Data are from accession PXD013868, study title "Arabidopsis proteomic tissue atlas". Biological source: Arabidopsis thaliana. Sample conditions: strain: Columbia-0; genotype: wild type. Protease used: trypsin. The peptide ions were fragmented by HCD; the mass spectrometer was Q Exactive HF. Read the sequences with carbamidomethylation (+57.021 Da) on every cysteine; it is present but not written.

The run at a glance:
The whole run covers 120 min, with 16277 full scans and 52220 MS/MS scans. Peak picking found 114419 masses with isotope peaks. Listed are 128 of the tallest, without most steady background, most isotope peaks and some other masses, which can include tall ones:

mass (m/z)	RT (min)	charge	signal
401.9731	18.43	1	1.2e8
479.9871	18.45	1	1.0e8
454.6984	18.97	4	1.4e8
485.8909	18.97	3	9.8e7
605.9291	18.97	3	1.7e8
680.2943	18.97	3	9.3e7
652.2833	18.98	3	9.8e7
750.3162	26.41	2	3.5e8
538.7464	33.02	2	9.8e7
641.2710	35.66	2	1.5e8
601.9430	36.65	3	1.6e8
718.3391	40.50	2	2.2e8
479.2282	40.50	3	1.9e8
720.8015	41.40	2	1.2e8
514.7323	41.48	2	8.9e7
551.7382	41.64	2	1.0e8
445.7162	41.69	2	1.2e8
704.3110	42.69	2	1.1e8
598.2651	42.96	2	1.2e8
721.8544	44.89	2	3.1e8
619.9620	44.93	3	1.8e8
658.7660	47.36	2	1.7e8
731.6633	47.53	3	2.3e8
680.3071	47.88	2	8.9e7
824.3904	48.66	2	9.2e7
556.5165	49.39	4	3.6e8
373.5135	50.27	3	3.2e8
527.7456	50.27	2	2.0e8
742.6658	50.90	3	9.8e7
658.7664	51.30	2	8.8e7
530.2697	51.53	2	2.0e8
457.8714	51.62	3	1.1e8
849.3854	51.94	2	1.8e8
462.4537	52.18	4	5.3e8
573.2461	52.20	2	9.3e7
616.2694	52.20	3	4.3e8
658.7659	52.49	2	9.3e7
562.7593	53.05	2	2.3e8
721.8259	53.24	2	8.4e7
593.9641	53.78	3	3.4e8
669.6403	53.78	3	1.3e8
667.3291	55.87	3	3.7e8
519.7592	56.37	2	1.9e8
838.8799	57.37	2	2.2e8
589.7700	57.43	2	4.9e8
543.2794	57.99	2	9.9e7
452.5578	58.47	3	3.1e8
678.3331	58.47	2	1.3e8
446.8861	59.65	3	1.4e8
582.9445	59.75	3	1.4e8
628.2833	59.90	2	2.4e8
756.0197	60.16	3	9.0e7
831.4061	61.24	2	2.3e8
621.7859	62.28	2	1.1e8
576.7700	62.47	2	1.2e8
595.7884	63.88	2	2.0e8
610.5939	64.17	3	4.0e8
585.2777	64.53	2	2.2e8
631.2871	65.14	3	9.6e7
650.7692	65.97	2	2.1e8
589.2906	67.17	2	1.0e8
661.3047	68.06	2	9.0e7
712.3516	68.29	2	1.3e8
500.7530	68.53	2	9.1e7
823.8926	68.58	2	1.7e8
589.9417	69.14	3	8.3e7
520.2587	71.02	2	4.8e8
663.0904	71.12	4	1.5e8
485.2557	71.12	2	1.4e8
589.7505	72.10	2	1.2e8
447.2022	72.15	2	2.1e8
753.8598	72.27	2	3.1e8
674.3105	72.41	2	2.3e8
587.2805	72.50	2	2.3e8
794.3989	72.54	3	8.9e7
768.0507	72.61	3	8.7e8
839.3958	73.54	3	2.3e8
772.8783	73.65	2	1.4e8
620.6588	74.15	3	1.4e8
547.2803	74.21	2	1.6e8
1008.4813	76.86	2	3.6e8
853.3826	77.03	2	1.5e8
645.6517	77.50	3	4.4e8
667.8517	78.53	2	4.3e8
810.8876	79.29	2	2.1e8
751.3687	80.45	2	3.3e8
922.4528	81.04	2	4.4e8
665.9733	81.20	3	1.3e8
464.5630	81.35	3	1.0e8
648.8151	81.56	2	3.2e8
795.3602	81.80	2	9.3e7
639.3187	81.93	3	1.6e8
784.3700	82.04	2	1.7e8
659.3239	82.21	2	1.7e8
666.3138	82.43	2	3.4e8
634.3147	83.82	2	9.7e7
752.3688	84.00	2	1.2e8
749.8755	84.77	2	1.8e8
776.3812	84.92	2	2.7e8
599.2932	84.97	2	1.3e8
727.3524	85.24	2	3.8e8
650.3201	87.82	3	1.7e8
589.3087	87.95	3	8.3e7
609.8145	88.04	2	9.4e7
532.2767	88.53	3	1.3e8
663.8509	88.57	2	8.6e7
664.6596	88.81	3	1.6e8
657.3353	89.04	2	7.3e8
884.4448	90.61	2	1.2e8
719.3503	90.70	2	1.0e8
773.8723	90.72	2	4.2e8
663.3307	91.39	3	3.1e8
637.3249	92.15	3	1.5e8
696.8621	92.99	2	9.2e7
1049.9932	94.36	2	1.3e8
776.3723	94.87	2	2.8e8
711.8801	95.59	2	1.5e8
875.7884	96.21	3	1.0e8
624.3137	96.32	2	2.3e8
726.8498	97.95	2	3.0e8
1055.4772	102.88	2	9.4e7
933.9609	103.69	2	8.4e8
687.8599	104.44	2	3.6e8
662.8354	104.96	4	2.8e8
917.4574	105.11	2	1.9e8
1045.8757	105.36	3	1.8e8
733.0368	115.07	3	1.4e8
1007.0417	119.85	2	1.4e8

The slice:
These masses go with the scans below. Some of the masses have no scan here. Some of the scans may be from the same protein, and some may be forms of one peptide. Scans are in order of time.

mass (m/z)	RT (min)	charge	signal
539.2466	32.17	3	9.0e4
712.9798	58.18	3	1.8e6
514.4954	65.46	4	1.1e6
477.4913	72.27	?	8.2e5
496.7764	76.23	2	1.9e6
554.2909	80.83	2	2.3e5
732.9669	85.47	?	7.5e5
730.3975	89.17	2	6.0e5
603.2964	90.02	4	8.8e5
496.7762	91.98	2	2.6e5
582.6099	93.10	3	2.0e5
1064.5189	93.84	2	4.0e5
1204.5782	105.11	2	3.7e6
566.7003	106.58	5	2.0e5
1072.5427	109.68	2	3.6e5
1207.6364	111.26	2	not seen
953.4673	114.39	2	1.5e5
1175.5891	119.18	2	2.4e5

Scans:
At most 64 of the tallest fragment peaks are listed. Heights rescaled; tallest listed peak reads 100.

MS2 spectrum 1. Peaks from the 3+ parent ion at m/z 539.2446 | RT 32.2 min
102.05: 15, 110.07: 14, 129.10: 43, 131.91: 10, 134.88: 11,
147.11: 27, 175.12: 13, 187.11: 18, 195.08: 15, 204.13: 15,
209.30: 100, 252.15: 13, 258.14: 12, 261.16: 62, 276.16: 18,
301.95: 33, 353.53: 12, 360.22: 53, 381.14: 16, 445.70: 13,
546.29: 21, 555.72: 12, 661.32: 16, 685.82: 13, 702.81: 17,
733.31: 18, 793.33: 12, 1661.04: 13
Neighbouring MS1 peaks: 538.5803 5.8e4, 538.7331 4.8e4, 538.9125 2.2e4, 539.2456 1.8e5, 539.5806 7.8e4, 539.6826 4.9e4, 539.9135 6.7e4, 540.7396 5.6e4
Proposed peptide: NPELRDDDDGEVGGK 99%
Peak identities:
102.05: 15 (E immonium), 110.07: 14 (?), 129.10: 43 (y1-H2O), 131.91: 10 (?), 134.88: 11 (?),
147.11: 27 (y1), 175.12: 13 (?), 187.11: 18 (y2-NH3), 195.08: 15 (b2-NH3), 204.13: 15 (y2),
209.30: 100 (?), 252.15: 13 (?), 258.14: 12 (?), 261.16: 62 (y3), 276.16: 18 (?),
301.95: 33 (?), 353.53: 12 (?), 360.22: 53 (y4), 381.14: 16 (?), 445.70: 13 (?),
546.29: 21 (y6), 555.72: 12 (b10-NH3++), 661.32: 16 (y7), 685.82: 13 (?), 702.81: 17 (y13++),
733.31: 18 (?), 793.33: 12 (?), 1661.04: 13 (?)

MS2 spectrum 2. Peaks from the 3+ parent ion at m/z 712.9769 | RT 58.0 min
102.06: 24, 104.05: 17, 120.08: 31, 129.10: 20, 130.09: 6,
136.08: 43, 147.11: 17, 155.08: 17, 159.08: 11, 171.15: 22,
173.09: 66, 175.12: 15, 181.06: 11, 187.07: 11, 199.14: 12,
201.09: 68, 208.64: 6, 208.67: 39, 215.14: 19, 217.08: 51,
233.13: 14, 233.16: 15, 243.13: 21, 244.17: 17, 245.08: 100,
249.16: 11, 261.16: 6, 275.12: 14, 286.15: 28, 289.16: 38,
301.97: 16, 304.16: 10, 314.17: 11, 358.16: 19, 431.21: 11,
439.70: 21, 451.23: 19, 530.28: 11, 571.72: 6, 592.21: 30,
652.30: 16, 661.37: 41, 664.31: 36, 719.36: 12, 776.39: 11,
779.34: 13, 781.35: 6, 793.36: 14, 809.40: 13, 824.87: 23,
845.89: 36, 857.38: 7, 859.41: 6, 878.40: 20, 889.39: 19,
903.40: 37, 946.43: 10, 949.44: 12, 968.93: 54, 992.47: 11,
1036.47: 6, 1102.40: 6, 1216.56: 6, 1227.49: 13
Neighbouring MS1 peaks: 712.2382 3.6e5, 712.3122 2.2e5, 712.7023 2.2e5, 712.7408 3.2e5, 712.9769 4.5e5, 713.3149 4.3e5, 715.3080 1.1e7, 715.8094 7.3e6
Proposed peptide: AEMDGGNLREDAPETFDNR 99%
Peak identities:
102.06: 24 (E immonium), 104.05: 17 (M immonium), 120.08: 31 (F immonium), 129.10: 20 (?), 130.09: 6 (?),
136.08: 43 (?), 147.11: 17 (?), 155.08: 17 (?), 159.08: 11 (?), 171.15: 22 (?),
173.09: 66 (a2), 175.12: 15 (y1), 181.06: 11 (?), 187.07: 11 (?), 199.14: 12 (?),
201.09: 68 (b2), 208.64: 6 (?), 208.67: 39 (?), 215.14: 19 (?), 217.08: 51 (?),
233.13: 14 (?), 233.16: 15 (?), 243.13: 21 (?), 244.17: 17 (?), 245.08: 100 (?),
249.16: 11 (?), 261.16: 6 (?), 275.12: 14 (?), 286.15: 28 (?), 289.16: 38 (y2),
301.97: 16 (?), 304.16: 10 (?), 314.17: 11 (?), 358.16: 19 (?), 431.21: 11 (?),
439.70: 21 (y7++), 451.23: 19 (?), 530.28: 11 (?), 571.72: 6 (?), 592.21: 30 (?),
652.30: 16 (y5), 661.37: 41 (?), 664.31: 36 (?), 719.36: 12 (?), 776.39: 11 (?),
779.34: 13 (?), 781.35: 6 (y6), 793.36: 14 (?), 809.40: 13 (?), 824.87: 23 (?),
845.89: 36 (y15++), 857.38: 7 (?), 859.41: 6 (?), 878.40: 20 (y7), 889.39: 19 (?),
903.40: 37 (y16++), 946.43: 10 (?), 949.44: 12 (y8), 968.93: 54 (y17++), 992.47: 11 (?),
1036.47: 6 (?), 1102.40: 6 (?), 1216.56: 6 (?), 1227.49: 13 (?)

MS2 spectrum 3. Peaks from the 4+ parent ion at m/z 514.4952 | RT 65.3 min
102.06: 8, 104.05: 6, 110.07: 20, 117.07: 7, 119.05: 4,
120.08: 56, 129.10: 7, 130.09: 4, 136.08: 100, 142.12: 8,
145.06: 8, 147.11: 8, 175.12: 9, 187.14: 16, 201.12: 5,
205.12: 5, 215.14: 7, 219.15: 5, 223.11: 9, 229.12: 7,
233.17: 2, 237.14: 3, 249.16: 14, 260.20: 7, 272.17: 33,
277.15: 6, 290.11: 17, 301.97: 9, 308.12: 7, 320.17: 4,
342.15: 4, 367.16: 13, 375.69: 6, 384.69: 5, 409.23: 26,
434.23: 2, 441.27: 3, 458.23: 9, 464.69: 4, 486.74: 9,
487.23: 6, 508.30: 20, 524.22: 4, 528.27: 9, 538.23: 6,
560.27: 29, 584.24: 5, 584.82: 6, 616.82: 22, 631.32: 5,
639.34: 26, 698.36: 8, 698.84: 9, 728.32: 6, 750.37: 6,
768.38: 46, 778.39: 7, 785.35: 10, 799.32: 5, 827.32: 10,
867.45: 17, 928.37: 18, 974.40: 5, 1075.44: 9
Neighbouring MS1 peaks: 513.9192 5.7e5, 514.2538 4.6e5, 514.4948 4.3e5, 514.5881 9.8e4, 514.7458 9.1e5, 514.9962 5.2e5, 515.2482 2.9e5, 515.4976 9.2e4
Proposed peptide: ITDTHESQEFVEMVHPR 99%
Peak identities:
102.06: 8 (E immonium), 104.05: 6 (M immonium), 110.07: 20 (H immonium), 117.07: 7 (?), 119.05: 4 (?),
120.08: 56 (F immonium), 129.10: 7 (?), 130.09: 4 (?), 136.08: 100 (?), 142.12: 8 (?),
145.06: 8 (?), 147.11: 8 (?), 175.12: 9 (y1), 187.14: 16 (a2), 201.12: 5 (int. VE-CO),
205.12: 5 (y3++), 215.14: 7 (b2), 219.15: 5 (?), 223.11: 9 (?), 229.12: 7 (int. VE),
233.17: 2 (?), 237.14: 3 (int. VH), 249.16: 14 (?), 260.20: 7 (?), 272.17: 33 (y2),
277.15: 6 (?), 290.11: 17 (?), 301.97: 9 (?), 308.12: 7 (?), 320.17: 4 (y5++),
342.15: 4 (?), 367.16: 13 (?), 375.69: 6 (y6-H2O++), 384.69: 5 (y6++), 409.23: 26 (y3),
434.23: 2 (y7++), 441.27: 3 (?), 458.23: 9 (?), 464.69: 4 (?), 486.74: 9 (?),
487.23: 6 (?), 508.30: 20 (y4), 524.22: 4 (?), 528.27: 9 (?), 538.23: 6 (?),
560.27: 29 (?), 584.24: 5 (?), 584.82: 6 (?), 616.82: 22 (?), 631.32: 5 (?),
639.34: 26 (y5), 698.36: 8 (?), 698.84: 9 (?), 728.32: 6 (?), 750.37: 6 (y6-H2O),
768.38: 46 (y6), 778.39: 7 (?), 785.35: 10 (?), 799.32: 5 (?), 827.32: 10 (?),
867.45: 17 (y7), 928.37: 18 (?), 974.40: 5 (?), 1075.44: 9 (?)

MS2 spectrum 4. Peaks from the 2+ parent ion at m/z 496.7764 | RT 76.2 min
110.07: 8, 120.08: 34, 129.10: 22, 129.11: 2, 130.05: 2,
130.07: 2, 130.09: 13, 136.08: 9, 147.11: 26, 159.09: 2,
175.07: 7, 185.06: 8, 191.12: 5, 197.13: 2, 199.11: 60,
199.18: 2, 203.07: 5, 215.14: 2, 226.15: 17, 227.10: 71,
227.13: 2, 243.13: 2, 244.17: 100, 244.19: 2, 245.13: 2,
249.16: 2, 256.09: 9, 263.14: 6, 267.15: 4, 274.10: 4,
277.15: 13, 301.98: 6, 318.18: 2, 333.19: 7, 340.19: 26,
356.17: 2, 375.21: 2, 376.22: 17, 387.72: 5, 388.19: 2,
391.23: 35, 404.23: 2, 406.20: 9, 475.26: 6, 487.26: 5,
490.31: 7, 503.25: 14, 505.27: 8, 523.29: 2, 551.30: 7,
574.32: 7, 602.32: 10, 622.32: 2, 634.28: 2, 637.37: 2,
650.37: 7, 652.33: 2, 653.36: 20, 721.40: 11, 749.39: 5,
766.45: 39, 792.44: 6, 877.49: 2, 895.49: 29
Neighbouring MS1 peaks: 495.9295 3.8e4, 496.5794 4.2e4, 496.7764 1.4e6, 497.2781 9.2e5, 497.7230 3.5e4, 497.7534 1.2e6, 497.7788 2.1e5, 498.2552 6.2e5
Proposed peptide: PELYVFPK 50%; PEIYVFPK 50%
Peak identities for the first candidate:
110.07: 8 (?), 120.08: 34 (F immonium), 129.10: 22 (y1-H2O), 129.11: 2 (?), 130.05: 2 (?),
130.07: 2 (?), 130.09: 13 (y1-NH3), 136.08: 9 (Y immonium), 147.11: 26 (y1), 159.09: 2 (?),
175.07: 7 (?), 185.06: 8 (?), 191.12: 5 (?), 197.13: 2 (?), 199.11: 60 (a2),
199.18: 2 (?), 203.07: 5 (?), 215.14: 2 (int. EL-CO), 226.15: 17 (y2-H2O), 227.10: 71 (b2),
227.13: 2 (?), 243.13: 2 (int. EL), 244.17: 100 (y2), 244.19: 2 (?), 245.13: 2 (int. FP),
249.16: 2 (int. LY-CO), 256.09: 9 (?), 263.14: 6 (int. YV), 267.15: 4 (?), 274.10: 4 (?),
277.15: 13 (int. LY), 301.98: 6 (?), 318.18: 2 (?), 333.19: 7 (?), 340.19: 26 (b3),
356.17: 2 (?), 375.21: 2 (?), 376.22: 17 (int. LYV), 387.72: 5 (?), 388.19: 2 (int. ELY-H2O),
391.23: 35 (y3), 404.23: 2 (?), 406.20: 9 (int. ELY), 475.26: 6 (a4), 487.26: 5 (?),
490.31: 7 (y4), 503.25: 14 (b4), 505.27: 8 (int. ELYV), 523.29: 2 (int. LYVF), 551.30: 7 (?),
574.32: 7 (a5), 602.32: 10 (b5), 622.32: 2 (?), 634.28: 2 (?), 637.37: 2 (?),
650.37: 7 (?), 652.33: 2 (?), 653.36: 20 (y5), 721.40: 11 (?), 749.39: 5 (b6),
766.45: 39 (y6), 792.44: 6 (?), 877.49: 2 (y7-H2O), 895.49: 29 (y7)

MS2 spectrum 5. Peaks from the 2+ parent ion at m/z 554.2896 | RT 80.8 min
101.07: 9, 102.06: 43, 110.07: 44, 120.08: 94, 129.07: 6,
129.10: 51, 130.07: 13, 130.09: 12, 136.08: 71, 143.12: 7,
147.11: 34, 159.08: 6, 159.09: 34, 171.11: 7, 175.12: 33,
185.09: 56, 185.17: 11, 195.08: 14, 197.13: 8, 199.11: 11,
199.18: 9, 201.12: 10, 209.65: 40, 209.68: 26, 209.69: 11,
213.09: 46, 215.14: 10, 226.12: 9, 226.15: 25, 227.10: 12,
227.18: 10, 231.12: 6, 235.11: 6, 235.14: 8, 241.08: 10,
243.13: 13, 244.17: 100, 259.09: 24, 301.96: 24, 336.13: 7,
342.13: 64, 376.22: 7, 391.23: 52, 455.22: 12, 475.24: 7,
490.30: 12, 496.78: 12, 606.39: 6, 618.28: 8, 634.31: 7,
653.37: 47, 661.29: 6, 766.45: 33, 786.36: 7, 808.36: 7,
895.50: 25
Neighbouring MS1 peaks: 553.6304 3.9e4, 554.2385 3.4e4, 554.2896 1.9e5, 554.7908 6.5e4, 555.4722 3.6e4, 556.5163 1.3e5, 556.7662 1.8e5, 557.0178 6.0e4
Proposed peptide: DPELYVFPK 50%; DPEIYVFPK 50%
Peak identities for the first candidate:
101.07: 9 (?), 102.06: 43 (E immonium), 110.07: 44 (?), 120.08: 94 (F immonium), 129.07: 6 (?),
129.10: 51 (y1-H2O), 130.07: 13 (?), 130.09: 12 (y1-NH3), 136.08: 71 (Y immonium), 143.12: 7 (?),
147.11: 34 (y1), 159.08: 6 (?), 159.09: 34 (?), 171.11: 7 (?), 175.12: 33 (?),
185.09: 56 (a2), 185.17: 11 (?), 195.08: 14 (b2-H2O), 197.13: 8 (?), 199.11: 11 (int. PE-CO),
199.18: 9 (?), 201.12: 10 (?), 209.65: 40 (?), 209.68: 26 (?), 209.69: 11 (?),
213.09: 46 (b2), 215.14: 10 (int. EL-CO), 226.12: 9 (?), 226.15: 25 (y2-H2O), 227.10: 12 (int. PE),
227.18: 10 (?), 231.12: 6 (?), 235.11: 6 (?), 235.14: 8 (?), 241.08: 10 (?),
243.13: 13 (int. EL), 244.17: 100 (y2), 259.09: 24 (?), 301.96: 24 (?), 336.13: 7 (?),
342.13: 64 (b3), 376.22: 7 (int. LYV), 391.23: 52 (y3), 455.22: 12 (b4), 475.24: 7 (?),
490.30: 12 (y4), 496.78: 12 (y8++), 606.39: 6 (?), 618.28: 8 (b5), 634.31: 7 (?),
653.37: 47 (y5), 661.29: 6 (?), 766.45: 33 (y6), 786.36: 7 (?), 808.36: 7 (?),
895.50: 25 (y7)

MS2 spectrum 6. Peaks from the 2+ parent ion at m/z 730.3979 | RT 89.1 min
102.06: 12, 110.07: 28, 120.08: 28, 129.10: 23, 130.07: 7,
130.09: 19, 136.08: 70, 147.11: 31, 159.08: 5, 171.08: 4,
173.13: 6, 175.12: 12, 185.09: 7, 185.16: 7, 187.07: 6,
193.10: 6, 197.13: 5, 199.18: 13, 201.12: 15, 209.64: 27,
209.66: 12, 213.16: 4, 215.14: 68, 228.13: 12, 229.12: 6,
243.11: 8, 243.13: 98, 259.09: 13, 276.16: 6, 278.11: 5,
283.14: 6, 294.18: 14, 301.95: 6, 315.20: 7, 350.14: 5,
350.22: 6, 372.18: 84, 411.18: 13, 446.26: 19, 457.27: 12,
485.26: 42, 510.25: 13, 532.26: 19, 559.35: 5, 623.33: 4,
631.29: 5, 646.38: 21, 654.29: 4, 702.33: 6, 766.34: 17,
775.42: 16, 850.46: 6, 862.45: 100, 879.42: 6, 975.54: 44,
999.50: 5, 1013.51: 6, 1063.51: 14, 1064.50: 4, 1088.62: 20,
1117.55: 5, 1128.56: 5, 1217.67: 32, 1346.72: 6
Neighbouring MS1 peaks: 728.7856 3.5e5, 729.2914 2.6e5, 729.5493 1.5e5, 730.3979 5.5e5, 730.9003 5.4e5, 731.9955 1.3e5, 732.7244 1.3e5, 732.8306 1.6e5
Proposed peptide: IEELISESLGLEK 99%
Peak identities:
102.06: 12 (E immonium), 110.07: 28 (?), 120.08: 28 (?), 129.10: 23 (y1-H2O), 130.07: 7 (?),
130.09: 19 (y1-NH3), 136.08: 70 (?), 147.11: 31 (y1), 159.08: 5 (?), 171.08: 4 (?),
173.13: 6 (int. IS-CO), 175.12: 12 (?), 185.09: 7 (?), 185.16: 7 (?), 187.07: 6 (?),
193.10: 6 (?), 197.13: 5 (?), 199.18: 13 (?), 201.12: 15 (int. IS), 209.64: 27 (?),
209.66: 12 (?), 213.16: 4 (?), 215.14: 68 (a2), 228.13: 12 (?), 229.12: 6 (?),
243.11: 8 (?), 243.13: 98 (b2), 259.09: 13 (int. EE), 276.16: 6 (y2), 278.11: 5 (?),
283.14: 6 (?), 294.18: 14 (?), 301.95: 6 (?), 315.20: 7 (?), 350.14: 5 (?),
350.22: 6 (?), 372.18: 84 (b3), 411.18: 13 (?), 446.26: 19 (y4), 457.27: 12 (a4),
485.26: 42 (b4), 510.25: 13 (?), 532.26: 19 (?), 559.35: 5 (y5), 623.33: 4 (?),
631.29: 5 (?), 646.38: 21 (y6), 654.29: 4 (?), 702.33: 6 (?), 766.34: 17 (?),
775.42: 16 (y7), 850.46: 6 (?), 862.45: 100 (y8), 879.42: 6 (?), 975.54: 44 (y9),
999.50: 5 (?), 1013.51: 6 (?), 1063.51: 14 (?), 1064.50: 4 (?), 1088.62: 20 (y10),
1117.55: 5 (?), 1128.56: 5 (?), 1217.67: 32 (y11), 1346.72: 6 (y12)

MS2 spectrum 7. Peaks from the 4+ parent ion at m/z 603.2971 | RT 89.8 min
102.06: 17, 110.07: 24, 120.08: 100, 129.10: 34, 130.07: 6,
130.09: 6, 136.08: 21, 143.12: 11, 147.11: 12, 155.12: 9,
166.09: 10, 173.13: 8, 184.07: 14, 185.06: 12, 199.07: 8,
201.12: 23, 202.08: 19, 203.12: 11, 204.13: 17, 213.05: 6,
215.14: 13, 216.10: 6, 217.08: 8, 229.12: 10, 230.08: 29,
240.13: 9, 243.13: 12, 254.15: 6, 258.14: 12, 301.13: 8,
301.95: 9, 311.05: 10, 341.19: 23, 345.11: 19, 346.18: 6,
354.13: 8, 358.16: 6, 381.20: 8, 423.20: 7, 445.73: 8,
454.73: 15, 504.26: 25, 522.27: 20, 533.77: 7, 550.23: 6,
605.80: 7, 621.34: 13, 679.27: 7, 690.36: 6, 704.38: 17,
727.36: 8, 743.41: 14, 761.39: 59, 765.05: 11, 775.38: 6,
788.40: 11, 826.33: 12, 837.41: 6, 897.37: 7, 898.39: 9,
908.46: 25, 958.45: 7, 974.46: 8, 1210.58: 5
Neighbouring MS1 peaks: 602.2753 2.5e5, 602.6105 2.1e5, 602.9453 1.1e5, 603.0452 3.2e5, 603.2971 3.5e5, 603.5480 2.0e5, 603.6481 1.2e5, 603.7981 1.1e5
Proposed peptide: NDDLEELKELGSGTFGTVYHGK isolated at M+1 90%
Peak identities:
102.06: 17 (E immonium), 110.07: 24 (H immonium), 120.08: 100 (F immonium), 129.10: 34 (y1-H2O), 130.07: 6 (?),
130.09: 6 (y1-NH3), 136.08: 21 (Y immonium), 143.12: 11 (?), 147.11: 12 (y1), 155.12: 9 (?),
166.09: 10 (?), 173.13: 8 (int. TV-CO), 184.07: 14 (?), 185.06: 12 (?), 199.07: 8 (?),
201.12: 23 (int. TV), 202.08: 19 (a2), 203.12: 11 (?), 204.13: 17 (y2), 213.05: 6 (b2-NH3),
215.14: 13 (int. LE-CO), 216.10: 6 (?), 217.08: 8 (?), 229.12: 10 (int. DL), 230.08: 29 (b2),
240.13: 9 (int. KE-H2O), 243.13: 12 (int. LE), 254.15: 6 (?), 258.14: 12 (int. KE), 301.13: 8 (int. YH),
301.95: 9 (?), 311.05: 10 (?), 341.19: 23 (y3), 345.11: 19 (b3), 346.18: 6 (?),
354.13: 8 (?), 358.16: 6 (int. DLE), 381.20: 8 (y7++), 423.20: 7 (?), 445.73: 8 (y8-H2O++),
454.73: 15 (y8++), 504.26: 25 (y4), 522.27: 20 (?), 533.77: 7 (y10++), 550.23: 6 (?),
605.80: 7 (y12++), 621.34: 13 (?), 679.27: 7 (?), 690.36: 6 (?), 704.38: 17 (y6),
727.36: 8 (y20+++), 743.41: 14 (?), 761.39: 59 (y7), 765.05: 11 (?), 775.38: 6 (?),
788.40: 11 (?), 826.33: 12 (?), 837.41: 6 (?), 897.37: 7 (?), 898.39: 9 (?),
908.46: 25 (y8), 958.45: 7 (?), 974.46: 8 (?), 1210.58: 5 (y12)
Probably co-isolated: HDVAVVSEAAFENCEK, charge 3, m/z 602.28; its peaks: b4 423.20, b5 522.27, y4 550.23, b6 621.34, y5 679.27, b8 837.41, y7 897.37

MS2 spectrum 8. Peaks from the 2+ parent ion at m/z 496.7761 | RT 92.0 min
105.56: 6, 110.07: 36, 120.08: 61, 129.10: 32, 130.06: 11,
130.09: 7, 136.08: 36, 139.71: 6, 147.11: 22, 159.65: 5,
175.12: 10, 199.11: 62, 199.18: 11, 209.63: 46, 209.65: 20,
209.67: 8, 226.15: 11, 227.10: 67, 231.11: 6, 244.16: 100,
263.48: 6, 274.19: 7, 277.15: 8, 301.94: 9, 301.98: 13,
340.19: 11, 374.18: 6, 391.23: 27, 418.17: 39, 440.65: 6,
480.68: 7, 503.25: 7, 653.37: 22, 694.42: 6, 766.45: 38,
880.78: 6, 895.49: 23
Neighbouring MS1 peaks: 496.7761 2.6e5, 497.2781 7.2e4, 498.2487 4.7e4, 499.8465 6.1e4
Proposed peptide: PELYVFPK 50%; PEIYVFPK 50%
Peak identities for the first candidate:
105.56: 6 (?), 110.07: 36 (?), 120.08: 61 (F immonium), 129.10: 32 (y1-H2O), 130.06: 11 (?),
130.09: 7 (y1-NH3), 136.08: 36 (Y immonium), 139.71: 6 (?), 147.11: 22 (y1), 159.65: 5 (?),
175.12: 10 (?), 199.11: 62 (a2), 199.18: 11 (?), 209.63: 46 (?), 209.65: 20 (?),
209.67: 8 (?), 226.15: 11 (y2-H2O), 227.10: 67 (b2), 231.11: 6 (?), 244.16: 100 (y2),
263.48: 6 (?), 274.19: 7 (?), 277.15: 8 (int. LY), 301.94: 9 (?), 301.98: 13 (?),
340.19: 11 (b3), 374.18: 6 (?), 391.23: 27 (y3), 418.17: 39 (?), 440.65: 6 (?),
480.68: 7 (?), 503.25: 7 (b4), 653.37: 22 (y5), 694.42: 6 (?), 766.45: 38 (y6),
880.78: 6 (?), 895.49: 23 (y7)

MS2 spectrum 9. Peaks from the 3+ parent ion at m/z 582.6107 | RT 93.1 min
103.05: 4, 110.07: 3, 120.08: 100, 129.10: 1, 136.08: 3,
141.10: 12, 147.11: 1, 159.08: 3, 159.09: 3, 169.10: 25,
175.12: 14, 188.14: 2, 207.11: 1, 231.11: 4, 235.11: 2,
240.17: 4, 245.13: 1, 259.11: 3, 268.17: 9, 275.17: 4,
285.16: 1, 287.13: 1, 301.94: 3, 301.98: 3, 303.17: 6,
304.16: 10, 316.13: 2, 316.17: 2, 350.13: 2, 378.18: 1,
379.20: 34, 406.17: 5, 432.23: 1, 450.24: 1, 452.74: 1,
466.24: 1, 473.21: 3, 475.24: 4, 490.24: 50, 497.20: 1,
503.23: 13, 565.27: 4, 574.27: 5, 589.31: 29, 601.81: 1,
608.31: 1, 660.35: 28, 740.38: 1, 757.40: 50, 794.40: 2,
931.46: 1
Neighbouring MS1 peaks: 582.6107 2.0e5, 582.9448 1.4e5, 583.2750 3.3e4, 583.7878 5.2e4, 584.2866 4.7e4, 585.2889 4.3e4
Proposed peptide: DANGWSALHWAAFSGR 90%
Peak identities:
103.05: 4 (?), 110.07: 3 (H immonium), 120.08: 100 (F immonium), 129.10: 1 (?), 136.08: 3 (?),
141.10: 12 (?), 147.11: 1 (?), 159.08: 3 (a2), 159.09: 3 (W immonium), 169.10: 25 (?),
175.12: 14 (y1), 188.14: 2 (?), 207.11: 1 (?), 231.11: 4 (?), 235.11: 2 (?),
240.17: 4 (?), 245.13: 1 (?), 259.11: 3 (?), 268.17: 9 (?), 275.17: 4 (?),
285.16: 1 (?), 287.13: 1 (?), 301.94: 3 (?), 301.98: 3 (?), 303.17: 6 (?),
304.16: 10 (?), 316.13: 2 (?), 316.17: 2 (?), 350.13: 2 (?), 378.18: 1 (?),
379.20: 34 (?), 406.17: 5 (?), 432.23: 1 (?), 450.24: 1 (?), 452.74: 1 (?),
466.24: 1 (y4), 473.21: 3 (?), 475.24: 4 (?), 490.24: 50 (?), 497.20: 1 (?),
503.23: 13 (?), 565.27: 4 (?), 574.27: 5 (?), 589.31: 29 (?), 601.81: 1 (y11++),
608.31: 1 (y6), 660.35: 28 (?), 740.38: 1 (?), 757.40: 50 (?), 794.40: 2 (y7),
931.46: 1 (y8)

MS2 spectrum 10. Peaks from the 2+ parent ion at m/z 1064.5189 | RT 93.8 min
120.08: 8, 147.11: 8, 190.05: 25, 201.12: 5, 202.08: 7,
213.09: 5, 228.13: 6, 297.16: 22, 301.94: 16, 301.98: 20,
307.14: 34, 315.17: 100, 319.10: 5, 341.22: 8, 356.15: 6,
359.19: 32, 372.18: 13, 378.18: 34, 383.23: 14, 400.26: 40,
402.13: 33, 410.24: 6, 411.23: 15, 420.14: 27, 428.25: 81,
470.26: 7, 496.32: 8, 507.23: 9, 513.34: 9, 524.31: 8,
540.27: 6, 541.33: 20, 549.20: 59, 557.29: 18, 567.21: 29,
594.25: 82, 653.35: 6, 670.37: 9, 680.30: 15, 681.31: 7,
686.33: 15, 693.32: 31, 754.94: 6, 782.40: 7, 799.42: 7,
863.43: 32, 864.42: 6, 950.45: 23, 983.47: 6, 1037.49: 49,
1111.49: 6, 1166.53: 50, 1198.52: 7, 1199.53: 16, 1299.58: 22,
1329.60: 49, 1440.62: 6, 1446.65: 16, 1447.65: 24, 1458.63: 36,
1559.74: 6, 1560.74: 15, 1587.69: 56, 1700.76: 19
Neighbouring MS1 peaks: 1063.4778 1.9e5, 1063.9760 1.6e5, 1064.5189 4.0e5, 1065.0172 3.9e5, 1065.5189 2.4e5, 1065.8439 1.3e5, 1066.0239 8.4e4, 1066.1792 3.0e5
Proposed peptide: ISNLLEEYESSGLVSEACK 90%
Peak identities:
120.08: 8 (?), 147.11: 8 (y1), 190.05: 25 (?), 201.12: 5 (b2), 202.08: 7 (int. SN),
213.09: 5 (?), 228.13: 6 (int. NL), 297.16: 22 (b3-H2O), 301.94: 16 (?), 301.98: 20 (?),
307.14: 34 (y2), 315.17: 100 (b3), 319.10: 5 (?), 341.22: 8 (int. NLL), 356.15: 6 (?),
359.19: 32 (?), 372.18: 13 (int. LEE), 378.18: 34 (y3), 383.23: 14 (?), 400.26: 40 (a4),
402.13: 33 (?), 410.24: 6 (b4-H2O), 411.23: 15 (b4-NH3), 420.14: 27 (?), 428.25: 81 (b4),
470.26: 7 (?), 496.32: 8 (?), 507.23: 9 (y4), 513.34: 9 (a5), 524.31: 8 (b5-NH3),
540.27: 6 (?), 541.33: 20 (b5), 549.20: 59 (?), 557.29: 18 (?), 567.21: 29 (?),
594.25: 82 (y5), 653.35: 6 (b6-NH3), 670.37: 9 (b6), 680.30: 15 (?), 681.31: 7 (?),
686.33: 15 (?), 693.32: 31 (y6), 754.94: 6 (?), 782.40: 7 (b7-NH3), 799.42: 7 (b7),
863.43: 32 (y8), 864.42: 6 (?), 950.45: 23 (y9), 983.47: 6 (?), 1037.49: 49 (y10),
1111.49: 6 (?), 1166.53: 50 (y11), 1198.52: 7 (?), 1199.53: 16 (?), 1299.58: 22 (?),
1329.60: 49 (y12), 1440.62: 6 (y13-H2O), 1446.65: 16 (?), 1447.65: 24 (?), 1458.63: 36 (y13),
1559.74: 6 (?), 1560.74: 15 (?), 1587.69: 56 (y14), 1700.76: 19 (y15)

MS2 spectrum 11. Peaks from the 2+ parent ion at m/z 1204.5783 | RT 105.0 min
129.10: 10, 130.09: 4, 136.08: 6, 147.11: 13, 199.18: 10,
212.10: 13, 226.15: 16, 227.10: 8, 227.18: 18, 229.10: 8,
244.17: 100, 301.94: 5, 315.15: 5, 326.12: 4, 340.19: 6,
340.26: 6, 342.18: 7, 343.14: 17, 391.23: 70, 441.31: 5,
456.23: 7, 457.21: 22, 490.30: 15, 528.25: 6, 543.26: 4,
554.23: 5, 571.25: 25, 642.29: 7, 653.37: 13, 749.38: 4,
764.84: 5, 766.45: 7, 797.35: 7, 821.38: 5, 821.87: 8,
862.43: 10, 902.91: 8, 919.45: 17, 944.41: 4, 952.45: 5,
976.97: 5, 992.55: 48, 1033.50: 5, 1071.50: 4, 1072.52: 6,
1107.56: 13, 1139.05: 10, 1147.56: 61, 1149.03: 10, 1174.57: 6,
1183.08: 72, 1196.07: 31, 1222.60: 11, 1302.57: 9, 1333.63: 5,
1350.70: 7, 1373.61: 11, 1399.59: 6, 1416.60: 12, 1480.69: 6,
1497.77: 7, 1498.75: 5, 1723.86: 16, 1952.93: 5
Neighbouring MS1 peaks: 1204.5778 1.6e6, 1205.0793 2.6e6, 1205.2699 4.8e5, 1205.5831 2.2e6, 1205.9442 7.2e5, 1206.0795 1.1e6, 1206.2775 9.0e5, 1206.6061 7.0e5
Proposed peptide: [Carbamyl]-APMIDNPEFKDDPELYVFPK 85%; none of these 15%
Peak identities:
129.10: 10 (y1-H2O), 130.09: 4 (y1-NH3), 136.08: 6 (Y immonium), 147.11: 13 (y1), 199.18: 10 (?),
212.10: 13 (b2), 226.15: 16 (y2-H2O), 227.10: 8 (int. PE), 227.18: 18 (?), 229.10: 8 (int. PM),
244.17: 100 (y2), 301.94: 5 (?), 315.15: 5 (a3), 326.12: 4 (?), 340.19: 6 (int. PEL),
340.26: 6 (?), 342.18: 7 (int. PMI), 343.14: 17 (b3), 391.23: 70 (y3), 441.31: 5 (?),
456.23: 7 (b4), 457.21: 22 (int. PMID), 490.30: 15 (y4), 528.25: 6 (?), 543.26: 4 (a5),
554.23: 5 (?), 571.25: 25 (b5), 642.29: 7 (b11-H2O++), 653.37: 13 (y5), 749.38: 4 (y12++),
764.84: 5 (?), 766.45: 7 (y6), 797.35: 7 (?), 821.38: 5 (?), 821.87: 8 (?),
862.43: 10 (y14++), 902.91: 8 (?), 919.45: 17 (y15++), 944.41: 4 (?), 952.45: 5 (?),
976.97: 5 (y16++), 992.55: 48 (y8), 1033.50: 5 (y17++), 1071.50: 4 (?), 1072.52: 6 (?),
1107.56: 13 (?), 1139.05: 10 (y19-NH3++), 1147.56: 61 (y19++), 1149.03: 10 (?), 1174.57: 6 (?),
1183.08: 72 (?), 1196.07: 31 (precursor-NH3++), 1222.60: 11 (y10), 1302.57: 9 (?), 1333.63: 5 (?),
1350.70: 7 (y11), 1373.61: 11 (?), 1399.59: 6 (b12-NH3), 1416.60: 12 (b12), 1480.69: 6 (?),
1497.77: 7 (y12), 1498.75: 5 (?), 1723.86: 16 (y14), 1952.93: 5 (y16)

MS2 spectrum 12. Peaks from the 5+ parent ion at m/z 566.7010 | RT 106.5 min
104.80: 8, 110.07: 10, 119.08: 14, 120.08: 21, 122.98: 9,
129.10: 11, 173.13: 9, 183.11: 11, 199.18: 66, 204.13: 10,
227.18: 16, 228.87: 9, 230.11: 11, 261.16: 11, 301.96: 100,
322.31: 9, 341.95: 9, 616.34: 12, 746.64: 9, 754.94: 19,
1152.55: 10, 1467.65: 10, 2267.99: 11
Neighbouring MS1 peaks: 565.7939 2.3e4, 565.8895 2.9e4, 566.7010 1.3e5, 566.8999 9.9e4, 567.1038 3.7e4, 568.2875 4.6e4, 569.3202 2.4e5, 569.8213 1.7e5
Proposed peptide: no confident match

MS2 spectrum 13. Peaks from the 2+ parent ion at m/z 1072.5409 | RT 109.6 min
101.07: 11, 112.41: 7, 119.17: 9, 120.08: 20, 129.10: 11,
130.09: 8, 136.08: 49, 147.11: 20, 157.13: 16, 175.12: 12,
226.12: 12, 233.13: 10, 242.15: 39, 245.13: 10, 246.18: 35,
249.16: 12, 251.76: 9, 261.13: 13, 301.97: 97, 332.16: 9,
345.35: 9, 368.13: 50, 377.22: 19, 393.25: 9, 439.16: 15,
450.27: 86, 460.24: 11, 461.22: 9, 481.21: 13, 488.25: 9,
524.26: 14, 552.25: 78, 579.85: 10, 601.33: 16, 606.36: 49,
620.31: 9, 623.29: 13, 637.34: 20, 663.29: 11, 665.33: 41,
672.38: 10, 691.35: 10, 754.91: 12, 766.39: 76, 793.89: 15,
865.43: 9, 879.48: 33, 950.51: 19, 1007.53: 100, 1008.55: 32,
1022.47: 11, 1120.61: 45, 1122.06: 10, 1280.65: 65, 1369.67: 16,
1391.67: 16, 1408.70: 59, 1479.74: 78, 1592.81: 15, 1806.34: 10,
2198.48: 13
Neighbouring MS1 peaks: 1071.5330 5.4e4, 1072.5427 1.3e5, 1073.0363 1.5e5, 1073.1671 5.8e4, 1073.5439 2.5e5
Proposed peptide: ALGYM[Oxidation]IAQCLGAICGVGFVK 99%
Peak identities:
101.07: 11 (Q immonium), 112.41: 7 (?), 119.17: 9 (?), 120.08: 20 (F immonium), 129.10: 11 (y1-H2O),
130.09: 8 (y1-NH3), 136.08: 49 (Y immonium), 147.11: 20 (y1), 157.13: 16 (a2), 175.12: 12 (?),
226.12: 12 (?), 233.13: 10 (int. M[Oxidation]I-CO), 242.15: 39 (b3), 245.13: 10 (?), 246.18: 35 (y2),
249.16: 12 (?), 251.76: 9 (?), 261.13: 13 (int. M[Oxidation]I), 301.97: 97 (?), 332.16: 9 (int. M[Oxidation]IA),
345.35: 9 (?), 368.13: 50 (int. GYM[Oxidation]), 377.22: 19 (?), 393.25: 9 (y3), 439.16: 15 (?),
450.27: 86 (y4), 460.24: 11 (?), 461.22: 9 (?), 481.21: 13 (int. LGYM[Oxidation]), 488.25: 9 (b5-CH4SO),
524.26: 14 (a5), 552.25: 78 (b5), 579.85: 10 (?), 601.33: 16 (b6-CH4SO), 606.36: 49 (y6),
620.31: 9 (?), 623.29: 13 (?), 637.34: 20 (a6), 663.29: 11 (?), 665.33: 41 (b6),
672.38: 10 (b7-CH4SO), 691.35: 10 (?), 754.91: 12 (?), 766.39: 76 (y7), 793.89: 15 (?),
865.43: 9 (?), 879.48: 33 (y8), 950.51: 19 (y9), 1007.53: 100 (y10), 1008.55: 32 (?),
1022.47: 11 (?), 1120.61: 45 (y11), 1122.06: 10 (?), 1280.65: 65 (y12), 1369.67: 16 (?),
1391.67: 16 (y13-NH3), 1408.70: 59 (y13), 1479.74: 78 (y14), 1592.81: 15 (y15), 1806.34: 10 (?),
2198.48: 13 (?)

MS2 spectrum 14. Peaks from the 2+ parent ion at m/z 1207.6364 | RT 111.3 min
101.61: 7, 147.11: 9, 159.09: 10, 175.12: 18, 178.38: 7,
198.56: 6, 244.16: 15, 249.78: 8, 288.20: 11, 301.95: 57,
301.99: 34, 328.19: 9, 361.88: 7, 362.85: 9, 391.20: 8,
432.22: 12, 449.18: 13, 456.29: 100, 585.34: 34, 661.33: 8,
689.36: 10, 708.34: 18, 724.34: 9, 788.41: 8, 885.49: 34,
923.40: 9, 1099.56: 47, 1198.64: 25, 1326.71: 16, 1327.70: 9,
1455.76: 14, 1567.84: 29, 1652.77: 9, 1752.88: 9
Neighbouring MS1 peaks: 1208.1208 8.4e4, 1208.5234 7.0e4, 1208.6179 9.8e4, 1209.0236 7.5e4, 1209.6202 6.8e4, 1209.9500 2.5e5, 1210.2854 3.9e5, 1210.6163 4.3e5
Proposed peptide: VIDWFGQLQQVDVNSVEPAIR isolated at M+1 98%
Peak identities:
101.61: 7 (?), 147.11: 9 (?), 159.09: 10 (W immonium), 175.12: 18 (y1), 178.38: 7 (?),
198.56: 6 (?), 244.16: 15 (?), 249.78: 8 (?), 288.20: 11 (y2), 301.95: 57 (?),
301.99: 34 (?), 328.19: 9 (b3), 361.88: 7 (?), 362.85: 9 (?), 391.20: 8 (?),
432.22: 12 (?), 449.18: 13 (int. DWF), 456.29: 100 (y4), 585.34: 34 (y5), 661.33: 8 (b5),
689.36: 10 (?), 708.34: 18 (?), 724.34: 9 (?), 788.41: 8 (?), 885.49: 34 (y8),
923.40: 9 (?), 1099.56: 47 (y10), 1198.64: 25 (y11), 1326.71: 16 (y12), 1327.70: 9 (?),
1455.76: 14 (?), 1567.84: 29 (y14), 1652.77: 9 (?), 1752.88: 9 (?)

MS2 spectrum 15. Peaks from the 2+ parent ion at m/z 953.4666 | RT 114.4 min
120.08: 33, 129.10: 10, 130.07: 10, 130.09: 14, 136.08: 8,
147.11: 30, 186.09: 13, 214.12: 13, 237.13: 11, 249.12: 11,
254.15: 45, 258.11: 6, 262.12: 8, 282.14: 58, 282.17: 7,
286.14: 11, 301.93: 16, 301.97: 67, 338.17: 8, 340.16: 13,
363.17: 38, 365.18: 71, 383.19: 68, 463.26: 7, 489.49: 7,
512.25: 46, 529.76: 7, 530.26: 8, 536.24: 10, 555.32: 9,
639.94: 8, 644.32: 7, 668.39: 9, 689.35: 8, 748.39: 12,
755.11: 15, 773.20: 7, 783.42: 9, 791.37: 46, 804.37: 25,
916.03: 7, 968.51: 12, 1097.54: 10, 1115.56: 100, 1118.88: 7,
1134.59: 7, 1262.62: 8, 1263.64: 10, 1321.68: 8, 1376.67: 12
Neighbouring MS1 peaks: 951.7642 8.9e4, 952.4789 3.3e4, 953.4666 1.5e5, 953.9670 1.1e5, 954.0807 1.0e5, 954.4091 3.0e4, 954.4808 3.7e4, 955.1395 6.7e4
Proposed peptide: unassigned

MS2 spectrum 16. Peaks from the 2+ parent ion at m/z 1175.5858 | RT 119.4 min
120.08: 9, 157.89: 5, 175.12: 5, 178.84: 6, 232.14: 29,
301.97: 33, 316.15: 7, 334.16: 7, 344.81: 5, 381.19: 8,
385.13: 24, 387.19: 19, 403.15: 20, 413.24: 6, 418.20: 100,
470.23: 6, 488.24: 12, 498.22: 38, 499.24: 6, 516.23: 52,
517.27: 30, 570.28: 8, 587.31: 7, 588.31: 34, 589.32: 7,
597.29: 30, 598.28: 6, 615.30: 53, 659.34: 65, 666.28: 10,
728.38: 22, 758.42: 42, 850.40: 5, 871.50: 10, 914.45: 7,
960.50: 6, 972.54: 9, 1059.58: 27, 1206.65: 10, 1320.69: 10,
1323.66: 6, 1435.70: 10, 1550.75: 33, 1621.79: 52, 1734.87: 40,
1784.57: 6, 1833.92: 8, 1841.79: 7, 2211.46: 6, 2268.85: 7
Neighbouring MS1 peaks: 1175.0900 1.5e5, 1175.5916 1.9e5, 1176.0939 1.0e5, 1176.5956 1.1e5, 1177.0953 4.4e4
Proposed peptide: no confident match

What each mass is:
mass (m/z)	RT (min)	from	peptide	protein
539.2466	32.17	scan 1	NPELRDDDDGEVGGK	GATC
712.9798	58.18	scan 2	AEMDGGNLREDAPETFDNR	GATC
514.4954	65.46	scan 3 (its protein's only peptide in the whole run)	ITDTHESQEFVEMVHPR	ACA5 (rests on one peptide)
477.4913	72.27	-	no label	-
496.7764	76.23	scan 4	PELYVFPK (I or L uncertain)	CRT1 (or a close relative)
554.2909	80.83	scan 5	DPELYVFPK (I or L uncertain)	CRT1 (or a close relative)
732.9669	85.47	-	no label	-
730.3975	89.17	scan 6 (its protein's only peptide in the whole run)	IEELISESLGLEK	DMR6 (rests on one peptide)
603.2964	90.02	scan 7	NDDLEELKELGSGTFGTVYHGK isolated at M+1	Protein kinase domain-containing protein (A0A5S9UQU0)
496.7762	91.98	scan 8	PELYVFPK (I or L uncertain)	CRT1 (or a close relative)
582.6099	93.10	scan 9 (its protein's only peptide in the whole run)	DANGWSALHWAAFSGR	CAMTA2 (or a close relative) (rests on one peptide)
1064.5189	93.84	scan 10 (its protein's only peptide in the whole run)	ISNLLEEYESSGLVSEACK	MRF3 (rests on one peptide)
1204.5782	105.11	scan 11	[Carbamyl]-APMIDNPEFKDDPELYVFPK	CRT1
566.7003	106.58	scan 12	no label	-
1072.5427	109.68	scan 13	ALGYM[Oxidation]IAQCLGAICGVGFVK	PIP2-7
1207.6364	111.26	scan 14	VIDWFGQLQQVDVNSVEPAIR isolated at M+1	GATC
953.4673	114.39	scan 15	no label	-
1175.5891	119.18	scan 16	no label	-

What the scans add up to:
- Scans 1, 2 and 14: 3 peptides of Glutamyl-tRNA(Gln) amidotransferase subunit C, chloroplastic/mitochondrial (GATC, A0A7G2F5J0). These scans cover residues 56-70 and 827-866 of its 890 residues.
- Scans 4, 5, 8 and 11: 3 peptides of Calreticulin-1 (CRT1, O04151). These scans cover residues 295-314 of its 425 residues. 2 of the peptides could also come from a close relative.